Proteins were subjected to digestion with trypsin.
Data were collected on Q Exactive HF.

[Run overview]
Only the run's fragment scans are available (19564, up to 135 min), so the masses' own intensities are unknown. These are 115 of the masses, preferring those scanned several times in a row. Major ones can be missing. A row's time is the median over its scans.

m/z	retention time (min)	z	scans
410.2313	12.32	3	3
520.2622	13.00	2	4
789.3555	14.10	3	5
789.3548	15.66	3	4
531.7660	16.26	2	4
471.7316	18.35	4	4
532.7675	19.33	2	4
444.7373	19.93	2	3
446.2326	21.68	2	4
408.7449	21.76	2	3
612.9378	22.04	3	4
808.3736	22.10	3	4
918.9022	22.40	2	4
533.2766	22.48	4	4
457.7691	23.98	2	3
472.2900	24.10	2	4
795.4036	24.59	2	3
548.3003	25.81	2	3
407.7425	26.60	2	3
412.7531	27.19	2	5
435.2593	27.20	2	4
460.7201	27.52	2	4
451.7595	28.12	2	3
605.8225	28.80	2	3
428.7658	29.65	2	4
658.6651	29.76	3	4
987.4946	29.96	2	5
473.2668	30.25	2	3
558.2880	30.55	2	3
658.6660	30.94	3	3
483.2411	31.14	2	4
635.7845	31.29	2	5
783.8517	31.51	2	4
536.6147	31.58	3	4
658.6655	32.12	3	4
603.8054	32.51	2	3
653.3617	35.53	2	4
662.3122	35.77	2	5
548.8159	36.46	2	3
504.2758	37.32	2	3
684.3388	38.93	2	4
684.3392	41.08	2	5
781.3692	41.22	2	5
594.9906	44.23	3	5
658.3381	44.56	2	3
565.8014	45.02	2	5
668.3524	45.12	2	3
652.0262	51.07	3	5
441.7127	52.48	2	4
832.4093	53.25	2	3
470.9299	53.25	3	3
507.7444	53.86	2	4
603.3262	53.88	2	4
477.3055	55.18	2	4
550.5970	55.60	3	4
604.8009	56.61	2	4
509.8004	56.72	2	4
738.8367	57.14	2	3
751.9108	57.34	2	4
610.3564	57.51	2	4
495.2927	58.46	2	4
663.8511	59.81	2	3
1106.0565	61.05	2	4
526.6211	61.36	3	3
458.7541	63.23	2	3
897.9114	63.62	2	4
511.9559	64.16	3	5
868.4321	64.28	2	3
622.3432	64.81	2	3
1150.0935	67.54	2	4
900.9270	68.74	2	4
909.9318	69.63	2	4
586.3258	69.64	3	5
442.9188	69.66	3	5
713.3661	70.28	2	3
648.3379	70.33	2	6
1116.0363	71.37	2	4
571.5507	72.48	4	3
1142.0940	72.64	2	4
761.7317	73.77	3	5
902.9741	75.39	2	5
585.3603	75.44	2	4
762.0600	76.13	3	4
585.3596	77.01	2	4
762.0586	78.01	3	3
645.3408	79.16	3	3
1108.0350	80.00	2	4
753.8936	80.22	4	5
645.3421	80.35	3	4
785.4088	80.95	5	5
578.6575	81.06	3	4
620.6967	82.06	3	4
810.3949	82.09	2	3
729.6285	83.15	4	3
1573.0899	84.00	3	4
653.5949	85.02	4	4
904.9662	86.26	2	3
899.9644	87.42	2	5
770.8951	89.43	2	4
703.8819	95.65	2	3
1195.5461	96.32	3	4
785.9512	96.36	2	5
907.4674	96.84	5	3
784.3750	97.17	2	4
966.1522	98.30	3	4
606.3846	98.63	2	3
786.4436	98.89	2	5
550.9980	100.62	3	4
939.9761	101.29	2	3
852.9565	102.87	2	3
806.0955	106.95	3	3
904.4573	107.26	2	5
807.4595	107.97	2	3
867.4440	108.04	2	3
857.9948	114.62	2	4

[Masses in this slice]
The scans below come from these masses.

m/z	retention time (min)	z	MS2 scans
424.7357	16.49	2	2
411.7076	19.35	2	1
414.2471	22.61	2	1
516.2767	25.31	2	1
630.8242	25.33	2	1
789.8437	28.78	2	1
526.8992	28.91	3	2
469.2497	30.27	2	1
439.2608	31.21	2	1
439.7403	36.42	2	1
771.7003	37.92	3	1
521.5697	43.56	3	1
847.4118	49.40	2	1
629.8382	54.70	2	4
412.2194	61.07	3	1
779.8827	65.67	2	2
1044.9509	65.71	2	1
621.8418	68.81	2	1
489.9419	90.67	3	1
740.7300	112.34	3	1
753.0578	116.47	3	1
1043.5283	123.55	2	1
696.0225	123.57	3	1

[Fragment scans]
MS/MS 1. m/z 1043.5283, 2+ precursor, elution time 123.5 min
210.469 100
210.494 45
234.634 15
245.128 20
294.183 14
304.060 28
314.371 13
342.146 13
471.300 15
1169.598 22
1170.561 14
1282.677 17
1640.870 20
Peak annotations: 294.183 y2 | 342.146 b3-H2O | 1169.598 y10 | 1282.677 y11
Hits:
#1 DPFSPFLLYLQDAVGEFK: possible, 60%

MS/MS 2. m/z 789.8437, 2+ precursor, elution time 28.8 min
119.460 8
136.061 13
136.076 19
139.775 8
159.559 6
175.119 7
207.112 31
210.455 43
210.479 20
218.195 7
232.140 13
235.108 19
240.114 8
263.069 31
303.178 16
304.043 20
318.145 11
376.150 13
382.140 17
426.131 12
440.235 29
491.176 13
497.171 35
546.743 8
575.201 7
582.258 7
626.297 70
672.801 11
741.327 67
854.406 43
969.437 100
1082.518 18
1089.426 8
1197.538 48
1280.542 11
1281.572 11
Peak annotations: 136.076 imm Y | 175.119 y1 | 207.112 a2 | 232.140 y2 | 235.108 b2 | 263.069 internal M[Oxidation]D | 303.178 y3 | 318.145 b3-CH4SO | 376.150 internal M[Oxidation]DI | 382.140 b3 | 426.131 internal YM[Oxidation]D | 440.235 y4 | 497.171 b4 | 626.297 y6 | 672.801 y12^2+ | 741.327 y7 | 854.406 y8 | 969.437 y9 | 1082.518 y10 | 1197.538 y11
Hits:
#1 AYM[Oxidation]DIDIDGEHAGR: confident, 99%

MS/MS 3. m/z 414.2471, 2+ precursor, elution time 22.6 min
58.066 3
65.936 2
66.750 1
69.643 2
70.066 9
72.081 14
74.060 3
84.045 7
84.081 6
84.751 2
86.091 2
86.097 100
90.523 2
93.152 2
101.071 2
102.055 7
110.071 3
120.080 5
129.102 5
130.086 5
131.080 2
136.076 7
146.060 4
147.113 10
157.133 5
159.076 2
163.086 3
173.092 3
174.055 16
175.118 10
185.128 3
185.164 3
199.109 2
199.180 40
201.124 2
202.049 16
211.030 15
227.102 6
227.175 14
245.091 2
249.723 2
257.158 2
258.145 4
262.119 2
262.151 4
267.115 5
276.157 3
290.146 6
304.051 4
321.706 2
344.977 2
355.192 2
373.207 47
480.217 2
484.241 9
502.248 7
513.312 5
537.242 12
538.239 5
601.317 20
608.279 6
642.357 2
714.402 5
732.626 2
Peak annotations: 70.066 imm P | 72.081 imm V | 84.045 imm E-H2O | 84.081 imm K-NH3 | 86.097 imm L/I | 102.055 imm E | 129.102 y1-H2O | 130.086 y1-NH3 | 147.113 y1 | 199.109 internal EP-CO | 199.180 a2 | 227.102 internal EP | 227.175 b2 | 258.145 y2-H2O | 276.157 y2 | 373.207 y3 | 484.241 y4-H2O | 502.248 y4 | 601.317 y5 | 714.402 y6
Hits:
#1 LLVEPEK: probable, 95%
#2 IIVEPEK: unlikely, 5%

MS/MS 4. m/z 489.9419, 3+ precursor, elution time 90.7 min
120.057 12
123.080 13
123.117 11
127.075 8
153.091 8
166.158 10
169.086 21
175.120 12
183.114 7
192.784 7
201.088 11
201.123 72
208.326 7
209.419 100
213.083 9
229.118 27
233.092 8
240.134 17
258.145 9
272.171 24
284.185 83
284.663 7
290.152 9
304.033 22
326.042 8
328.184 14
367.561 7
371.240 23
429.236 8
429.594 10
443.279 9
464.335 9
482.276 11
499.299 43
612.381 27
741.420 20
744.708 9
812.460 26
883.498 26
Peak annotations: 175.120 y1 | 201.088 internal AE | 201.123 a2 | 229.118 b2 | 240.134 internal VAS-H2O | 258.145 internal VAS | 272.171 y2 | 328.184 b3 | 371.240 y3 | 482.276 y4-NH3 | 499.299 y4 | 612.381 y5 | 741.420 y6 | 812.460 y7 | 883.498 y8
Hits:
#1 DLVASVAAELQVPR: confident, 99%

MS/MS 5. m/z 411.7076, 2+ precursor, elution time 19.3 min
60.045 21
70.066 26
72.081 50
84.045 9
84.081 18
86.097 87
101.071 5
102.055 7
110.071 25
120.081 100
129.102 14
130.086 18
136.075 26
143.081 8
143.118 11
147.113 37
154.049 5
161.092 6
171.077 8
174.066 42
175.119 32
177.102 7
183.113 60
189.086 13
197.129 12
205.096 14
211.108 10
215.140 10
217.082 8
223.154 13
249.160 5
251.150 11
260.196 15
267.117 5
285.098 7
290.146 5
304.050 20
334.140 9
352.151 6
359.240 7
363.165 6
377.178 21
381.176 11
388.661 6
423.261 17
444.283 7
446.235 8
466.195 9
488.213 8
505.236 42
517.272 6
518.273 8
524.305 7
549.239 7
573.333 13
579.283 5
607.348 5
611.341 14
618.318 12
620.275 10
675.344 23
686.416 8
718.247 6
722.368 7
Peak annotations: 60.045 imm S | 84.045 imm Q-NH3 | 86.097 imm L/I | 101.071 imm Q | 120.081 imm F | 175.119 y1 | 177.102 a2 | 205.096 b2 | 290.146 y2 | 377.178 y3 | 446.235 b4 | 488.213 y4-NH3 | 505.236 y4 | 618.318 y5 | 675.344 y6
Hits:
#1 FGIQSDR: confident, 99%

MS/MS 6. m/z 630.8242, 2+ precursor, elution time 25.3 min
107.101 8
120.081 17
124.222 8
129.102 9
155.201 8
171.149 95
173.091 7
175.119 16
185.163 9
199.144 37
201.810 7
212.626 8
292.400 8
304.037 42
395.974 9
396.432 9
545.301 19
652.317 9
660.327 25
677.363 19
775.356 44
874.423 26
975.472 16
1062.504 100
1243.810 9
Peak annotations: 171.149 a2 | 175.119 y1 | 199.144 b2 | 545.301 y4 | 660.327 y5 | 775.356 y6 | 874.423 y7 | 975.472 y8 | 1062.504 y9
Hits:
#1 VVSTVDDQLER: confident, 99%

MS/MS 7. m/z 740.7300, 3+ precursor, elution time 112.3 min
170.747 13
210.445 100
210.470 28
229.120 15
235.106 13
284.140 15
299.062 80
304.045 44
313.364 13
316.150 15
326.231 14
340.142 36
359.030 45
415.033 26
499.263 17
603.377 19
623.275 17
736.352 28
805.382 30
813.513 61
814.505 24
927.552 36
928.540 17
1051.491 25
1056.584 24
Peak annotations: 316.150 internal SID | 340.142 b3 | 603.377 y5 | 623.275 b5 | 736.352 b6 | 805.382 b7-H2O | 813.513 y7 | 927.552 y8 | 1051.491 b9 | 1056.584 y9
Hits:
#1 AHMPWLSIDLENPLTEILK: probable, 90%

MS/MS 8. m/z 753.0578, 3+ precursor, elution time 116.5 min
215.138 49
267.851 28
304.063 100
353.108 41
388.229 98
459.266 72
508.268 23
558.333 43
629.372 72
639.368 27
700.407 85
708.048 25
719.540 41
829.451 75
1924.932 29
Peak annotations: 215.138 b2 | 388.229 y4 | 459.266 y5 | 558.333 y6 | 629.372 y7 | 639.368 b6-H2O | 700.407 y8 | 829.451 y9
Hits:
#1 TLLETVVGDEEELEAAVAGGVR: probable, 90%

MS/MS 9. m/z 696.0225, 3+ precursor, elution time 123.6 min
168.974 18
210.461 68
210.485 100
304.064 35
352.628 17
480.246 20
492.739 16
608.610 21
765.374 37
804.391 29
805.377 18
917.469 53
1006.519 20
Peak annotations: 480.246 y4 | 765.374 y7 | 804.391 b7 | 917.469 b8 | 1006.519 y9
Hits:
#1 DPFSPFLLYLQDAVGEFK: probable, 90%

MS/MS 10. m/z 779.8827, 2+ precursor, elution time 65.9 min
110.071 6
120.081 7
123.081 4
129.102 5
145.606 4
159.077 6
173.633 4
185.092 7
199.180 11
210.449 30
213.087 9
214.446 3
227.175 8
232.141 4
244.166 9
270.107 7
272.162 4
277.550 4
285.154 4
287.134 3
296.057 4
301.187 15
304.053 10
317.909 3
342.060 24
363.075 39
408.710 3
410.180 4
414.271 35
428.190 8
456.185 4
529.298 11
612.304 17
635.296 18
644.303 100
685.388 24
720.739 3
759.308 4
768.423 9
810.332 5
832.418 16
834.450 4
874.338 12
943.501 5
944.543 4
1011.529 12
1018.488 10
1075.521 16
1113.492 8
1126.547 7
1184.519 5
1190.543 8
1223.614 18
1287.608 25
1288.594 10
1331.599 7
Peak annotations: 129.102 y1-H2O | 159.077 b2 | 185.092 internal PD-CO | 213.087 internal PD | 244.166 y2 | 270.107 internal PDG | 272.162 b3 | 301.187 y3 | 414.271 y4 | 456.185 internal PDGW | 529.298 y5 | 612.304 y12-CH4SO^2+ | 635.296 y12-H2O^2+ | 644.303 y12^2+ | 685.388 y7 | 768.423 y8-CH4SO | 832.418 y8 | 1011.529 y10-CH4SO | 1018.488 y9 | 1075.521 y10 | 1126.547 y11-CH4SO | 1190.543 y11 | 1287.608 y12
Hits:
#1 TGIPDGWM[Oxidation]GVDIGPK: confident, 99%

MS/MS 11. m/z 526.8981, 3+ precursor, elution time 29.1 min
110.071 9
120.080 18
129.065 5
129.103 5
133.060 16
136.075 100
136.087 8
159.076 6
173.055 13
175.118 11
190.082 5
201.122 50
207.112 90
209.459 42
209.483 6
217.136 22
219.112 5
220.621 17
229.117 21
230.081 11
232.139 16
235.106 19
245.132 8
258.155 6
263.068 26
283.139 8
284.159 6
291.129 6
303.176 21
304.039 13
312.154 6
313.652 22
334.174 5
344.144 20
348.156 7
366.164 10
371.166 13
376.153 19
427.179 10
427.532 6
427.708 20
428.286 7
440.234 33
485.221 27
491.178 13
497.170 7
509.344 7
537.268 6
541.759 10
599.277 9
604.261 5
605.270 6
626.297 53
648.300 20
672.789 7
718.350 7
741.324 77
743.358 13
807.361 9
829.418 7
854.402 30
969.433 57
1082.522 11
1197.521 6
The same neutral mass as scan 2, at another charge and at about the same time. Recurring here: scan 2's y3, y4, y6, y7, y8, y9, y10 and y12^2+.
Peak annotations: 110.071 imm H | 129.065 internal AG | 136.075 imm Y | 173.055 internal DG | 175.118 y1 | 201.122 internal DI-CO | 207.112 a2 | 220.621 y4^2+ | 229.117 internal DI | 232.139 y2 | 235.106 b2 | 263.068 internal M[Oxidation]D | 303.176 y3 | 313.652 y6^2+ | 344.144 internal DID | 371.166 y7^2+ | 376.153 internal M[Oxidation]DI | 427.708 y8^2+ | 440.234 y4 | 485.221 y9^2+ | 491.178 internal M[Oxidation]DID | 497.170 b4 | 541.759 y10^2+ | 599.277 y11^2+ | 626.297 y6 | 672.789 y12^2+ | 741.324 y7 | 854.402 y8 | 969.433 y9 | 1082.522 y10
Hits:
#1 AYM[Oxidation]DIDIDGEHAGR: confident, 99%

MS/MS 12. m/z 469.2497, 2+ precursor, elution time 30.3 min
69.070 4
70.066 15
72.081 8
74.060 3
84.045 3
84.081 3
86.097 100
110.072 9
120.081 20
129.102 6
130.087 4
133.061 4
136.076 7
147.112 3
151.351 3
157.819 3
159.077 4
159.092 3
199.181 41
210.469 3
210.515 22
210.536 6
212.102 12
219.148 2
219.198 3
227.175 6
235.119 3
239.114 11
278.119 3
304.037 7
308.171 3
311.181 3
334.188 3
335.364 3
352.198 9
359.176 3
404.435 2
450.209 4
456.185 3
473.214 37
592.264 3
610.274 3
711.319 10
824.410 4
Peak annotations: none
Hits: unknown

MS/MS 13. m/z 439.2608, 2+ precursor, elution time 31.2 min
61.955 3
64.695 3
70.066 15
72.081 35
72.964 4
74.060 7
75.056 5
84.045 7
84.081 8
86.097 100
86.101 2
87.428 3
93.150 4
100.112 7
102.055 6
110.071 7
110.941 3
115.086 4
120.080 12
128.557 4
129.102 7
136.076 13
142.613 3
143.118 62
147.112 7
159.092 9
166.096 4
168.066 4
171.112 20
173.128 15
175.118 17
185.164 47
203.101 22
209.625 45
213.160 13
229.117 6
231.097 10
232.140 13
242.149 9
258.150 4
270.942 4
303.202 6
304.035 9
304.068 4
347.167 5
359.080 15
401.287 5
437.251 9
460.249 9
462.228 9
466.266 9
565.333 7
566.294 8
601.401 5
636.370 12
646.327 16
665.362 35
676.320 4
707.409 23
Peak annotations: 72.081 imm V | 84.081 imm K-NH3 | 86.097 imm L/I | 129.102 y1-H2O | 136.076 imm Y | 143.118 a2 | 147.112 y1 | 171.112 b2 | 242.149 b3 | 303.202 y3 | 466.266 y4 | 565.333 y5 | 636.370 y6 | 707.409 y7
Hits:
#1 GIAAVYGVK: confident, 99%

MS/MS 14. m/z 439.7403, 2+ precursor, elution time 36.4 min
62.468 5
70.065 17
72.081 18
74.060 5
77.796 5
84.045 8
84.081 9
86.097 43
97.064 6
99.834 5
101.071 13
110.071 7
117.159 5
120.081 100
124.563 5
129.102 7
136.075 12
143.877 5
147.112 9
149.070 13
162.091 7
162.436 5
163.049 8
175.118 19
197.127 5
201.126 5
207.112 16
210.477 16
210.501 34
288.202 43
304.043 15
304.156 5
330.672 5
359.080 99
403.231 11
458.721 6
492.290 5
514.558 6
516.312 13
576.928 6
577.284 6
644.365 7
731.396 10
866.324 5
Peak annotations: 84.045 imm Q-NH3 | 86.097 imm L/I | 101.071 imm Q | 120.081 imm F | 175.118 y1 | 207.112 a2 | 288.202 y2 | 403.231 y3 | 516.312 y4 | 644.365 y5 | 731.396 y6
Hits:
#1 FSQLDLR: confident, 98%

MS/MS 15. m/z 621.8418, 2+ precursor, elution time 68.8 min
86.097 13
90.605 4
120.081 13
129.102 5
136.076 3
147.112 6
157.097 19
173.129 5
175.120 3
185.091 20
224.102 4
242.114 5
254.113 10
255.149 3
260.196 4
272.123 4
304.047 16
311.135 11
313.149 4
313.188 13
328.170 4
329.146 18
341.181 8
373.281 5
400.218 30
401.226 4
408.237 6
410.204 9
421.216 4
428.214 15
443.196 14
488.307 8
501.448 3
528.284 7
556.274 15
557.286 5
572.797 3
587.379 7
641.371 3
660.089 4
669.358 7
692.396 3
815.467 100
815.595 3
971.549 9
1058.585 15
Peak annotations: 86.097 imm L/I | 129.102 y1-H2O | 147.112 y1 | 157.097 a2 | 185.091 b2 | 224.102 internal PSG-H2O | 242.114 internal PSG | 254.113 b3-H2O | 260.196 y2 | 272.123 b3 | 311.135 b4-H2O | 328.170 internal VPM | 329.146 b4 | 341.181 internal PSGV | 373.281 y3 | 400.218 a5 | 408.237 y7^2+ | 410.204 b5-H2O | 428.214 b5 | 443.196 internal PMVD | 488.307 y4 | 556.274 internal PMVDL | 587.379 y5 | 669.358 internal PMVDLL | 815.467 y7 | 971.549 y9 | 1058.585 y10
Hits:
#1 SPSGVPMVDLLK: confident, 99%

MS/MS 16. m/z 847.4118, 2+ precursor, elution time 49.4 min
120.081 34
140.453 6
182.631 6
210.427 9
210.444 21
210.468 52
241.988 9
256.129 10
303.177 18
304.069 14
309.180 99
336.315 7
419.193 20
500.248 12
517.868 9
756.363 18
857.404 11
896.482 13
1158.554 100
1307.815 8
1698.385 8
Peak annotations: 120.081 imm F | 303.177 y2 | 419.193 b4-H2O | 500.248 internal PGFTP | 756.363 y7 | 857.404 y8 | 1158.554 y11
Hits:
#1 YTATVPGFTPPSGDQR: probable, 90%

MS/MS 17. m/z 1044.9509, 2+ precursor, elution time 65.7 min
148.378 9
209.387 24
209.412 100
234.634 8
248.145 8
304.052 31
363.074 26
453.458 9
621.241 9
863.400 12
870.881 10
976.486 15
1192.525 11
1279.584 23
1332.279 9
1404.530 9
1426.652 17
Peak annotations: 863.400 y7 | 976.486 y8 | 1279.584 y11 | 1426.652 y12
Hits:
#1 LGDDDM[Oxidation]FSTDLTEEELSR: possible, 60%

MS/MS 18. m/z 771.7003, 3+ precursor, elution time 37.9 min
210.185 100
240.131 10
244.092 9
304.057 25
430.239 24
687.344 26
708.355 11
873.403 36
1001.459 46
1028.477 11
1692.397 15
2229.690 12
Peak annotations: 240.131 b3-H2O | 244.092 internal GEG | 430.239 y4 | 687.344 y7 | 873.403 y9 | 1001.459 y11 | 1028.477 y23^2+
Hits:
#1 VGTPAASGAASWGAQGAGEGAEGPTR: possible, 60%

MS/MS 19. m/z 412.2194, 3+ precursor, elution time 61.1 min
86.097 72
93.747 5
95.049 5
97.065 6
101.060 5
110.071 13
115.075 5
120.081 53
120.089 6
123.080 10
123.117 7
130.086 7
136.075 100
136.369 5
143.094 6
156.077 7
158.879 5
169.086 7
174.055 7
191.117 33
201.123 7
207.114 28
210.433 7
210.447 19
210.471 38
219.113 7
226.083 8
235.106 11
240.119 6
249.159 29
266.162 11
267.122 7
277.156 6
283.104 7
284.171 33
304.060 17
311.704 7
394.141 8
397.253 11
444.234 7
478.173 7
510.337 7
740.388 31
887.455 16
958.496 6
Peak annotations: 86.097 imm L/I | 110.071 imm H | 120.081 imm F | 130.086 y1-NH3 | 136.075 imm Y | 191.117 internal AF-CO | 207.114 internal YA-CO | 219.113 internal AF | 235.106 internal YA | 249.159 a2 | 266.162 y2-H2O | 277.156 b2 | 284.171 y2 | 397.253 y3 | 444.234 y7^2+ | 510.337 y4 | 740.388 y6 | 887.455 y7 | 958.496 y8
Hits:
#1 LYAFDDLIHK: confident, 99%

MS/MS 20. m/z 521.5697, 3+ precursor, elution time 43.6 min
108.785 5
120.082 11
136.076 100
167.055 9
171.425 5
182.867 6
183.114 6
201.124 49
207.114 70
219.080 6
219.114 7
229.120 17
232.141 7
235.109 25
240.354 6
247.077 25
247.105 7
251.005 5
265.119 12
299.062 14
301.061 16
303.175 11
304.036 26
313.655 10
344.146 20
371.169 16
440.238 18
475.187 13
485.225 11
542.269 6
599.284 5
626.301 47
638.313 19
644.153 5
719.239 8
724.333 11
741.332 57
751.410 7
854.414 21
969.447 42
Relative to scan 11, the neutral mass is about 15.99 Da lighter. The peaks in common include that scan's y6, y6^2+, y7, y7^2+, y8, y9, y9^2+ and y11^2+.
Peak annotations: 136.076 imm Y | 201.124 internal DI-CO | 207.114 a2 | 219.080 internal MD-CO | 229.120 internal DI | 232.141 y2 | 235.109 b2 | 247.077 internal MD | 303.175 y3 | 313.655 y6^2+ | 344.146 internal DID | 371.169 y7^2+ | 440.238 y4 | 475.187 internal MDID | 485.225 y9^2+ | 599.284 y11^2+ | 626.301 y6 | 741.332 y7 | 854.414 y8 | 969.447 y9
Hits:
#1 AYMDIDIDGEHAGR: confident, 99%

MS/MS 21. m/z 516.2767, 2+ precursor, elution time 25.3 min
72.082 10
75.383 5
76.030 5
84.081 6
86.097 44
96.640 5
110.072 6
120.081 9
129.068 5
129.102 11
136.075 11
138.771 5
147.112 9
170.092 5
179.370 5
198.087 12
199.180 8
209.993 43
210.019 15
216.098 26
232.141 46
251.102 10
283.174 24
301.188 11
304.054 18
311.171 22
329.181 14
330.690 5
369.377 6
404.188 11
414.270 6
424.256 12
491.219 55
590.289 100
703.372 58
Peak annotations: 72.082 imm V | 86.097 imm L/I | 198.087 b3-H2O | 216.098 b3 | 232.141 y2 | 301.188 a4 | 311.171 b4-H2O | 329.181 b4 | 404.188 y4 | 424.256 b5-H2O | 491.219 y5 | 590.289 y6 | 703.372 y7
Hits:
#1 GGTLLVSGDGR: confident, 99%

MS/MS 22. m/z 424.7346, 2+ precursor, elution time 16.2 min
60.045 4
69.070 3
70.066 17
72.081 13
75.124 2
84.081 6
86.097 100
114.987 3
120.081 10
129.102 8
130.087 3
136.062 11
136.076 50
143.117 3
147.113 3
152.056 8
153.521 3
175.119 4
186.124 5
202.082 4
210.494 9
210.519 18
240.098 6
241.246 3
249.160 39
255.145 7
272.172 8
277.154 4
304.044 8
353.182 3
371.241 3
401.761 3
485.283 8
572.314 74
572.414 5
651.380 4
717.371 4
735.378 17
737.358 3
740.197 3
Peak annotations: 60.045 imm S | 70.066 imm P | 72.081 imm V | 86.097 imm L/I | 136.076 imm Y | 175.119 y1 | 202.082 internal SN | 249.160 a2 | 255.145 y2-NH3 | 272.172 y2 | 277.154 b2 | 371.241 y3 | 485.283 y4 | 572.314 y5 | 717.371 y6-H2O | 735.378 y6
Hits:
#1 IYSNVPR: confident, 99%

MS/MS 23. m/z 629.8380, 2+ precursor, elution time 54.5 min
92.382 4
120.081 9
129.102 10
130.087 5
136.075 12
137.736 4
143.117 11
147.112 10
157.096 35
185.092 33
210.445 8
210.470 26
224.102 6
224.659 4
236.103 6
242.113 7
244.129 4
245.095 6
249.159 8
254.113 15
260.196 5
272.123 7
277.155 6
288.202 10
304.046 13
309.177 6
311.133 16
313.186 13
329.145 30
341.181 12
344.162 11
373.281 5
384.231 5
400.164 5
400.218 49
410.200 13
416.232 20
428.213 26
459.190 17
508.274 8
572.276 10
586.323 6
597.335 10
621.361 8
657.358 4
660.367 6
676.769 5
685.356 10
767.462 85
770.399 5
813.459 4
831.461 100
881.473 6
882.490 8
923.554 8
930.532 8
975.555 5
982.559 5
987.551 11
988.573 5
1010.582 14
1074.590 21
Relative to scan 15, the neutral mass is about 15.99 Da heavier. Shared peaks include that scan's b2, b3, b4, b5, y1, y2 and y3. Shifted by that mass, divided by the ion's charge: that scan's y7 to 831.461, y7^2+ to 416.232, y9 to 987.551, y10 to 1074.590.
Peak annotations: 129.102 y1-H2O | 130.087 y1-NH3 | 147.112 y1 | 157.096 a2 | 185.092 b2 | 224.102 internal PSG-H2O | 242.113 internal PSG | 244.129 a3 | 245.095 internal PM[Oxidation] | 254.113 b3-H2O | 260.196 y2 | 272.123 b3 | 311.133 b4-H2O | 329.145 b4 | 341.181 internal PSGV | 344.162 internal VPM[Oxidation] | 373.281 y3 | 400.218 a5 | 410.200 b5-H2O | 416.232 y7^2+ | 428.213 b5 | 459.190 internal PM[Oxidation]VD | 572.276 internal PM[Oxidation]VDL | 586.323 y11^2+ | 685.356 internal PM[Oxidation]VDLL | 767.462 y7-CH4SO | 813.459 y7-H2O | 831.461 y7 | 923.554 y9-CH4SO | 930.532 y8 | 987.551 y9 | 1010.582 y10-CH4SO | 1074.590 y10
Hits:
#1 SPSGVPM[Oxidation]VDLLK: confident, 99%

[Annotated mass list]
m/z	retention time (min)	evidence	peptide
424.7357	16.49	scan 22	IYSNVPR
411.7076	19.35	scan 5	FGIQSDR
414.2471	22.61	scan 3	LLVEPEK
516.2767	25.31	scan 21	GGTLLVSGDGR
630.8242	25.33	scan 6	VVSTVDDQLER
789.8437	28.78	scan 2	AYM[Oxidation]DIDIDGEHAGR
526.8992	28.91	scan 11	AYM[Oxidation]DIDIDGEHAGR
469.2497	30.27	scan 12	unknown
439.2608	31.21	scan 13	GIAAVYGVK
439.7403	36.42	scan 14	FSQLDLR
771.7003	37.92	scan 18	VGTPAASGAASWGAQGAGEGAEGPTR (uncertain)
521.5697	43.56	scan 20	AYMDIDIDGEHAGR
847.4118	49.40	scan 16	YTATVPGFTPPSGDQR
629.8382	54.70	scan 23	SPSGVPM[Oxidation]VDLLK
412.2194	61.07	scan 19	LYAFDDLIHK
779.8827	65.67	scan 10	TGIPDGWM[Oxidation]GVDIGPK
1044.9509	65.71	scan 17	LGDDDM[Oxidation]FSTDLTEEELSR (uncertain)
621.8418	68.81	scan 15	SPSGVPMVDLLK
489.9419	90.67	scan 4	DLVASVAAELQVPR
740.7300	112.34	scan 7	AHMPWLSIDLENPLTEILK
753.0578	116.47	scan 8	TLLETVVGDEEELEAAVAGGVR
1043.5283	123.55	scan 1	DPFSPFLLYLQDAVGEFK (uncertain)
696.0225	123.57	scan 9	DPFSPFLLYLQDAVGEFK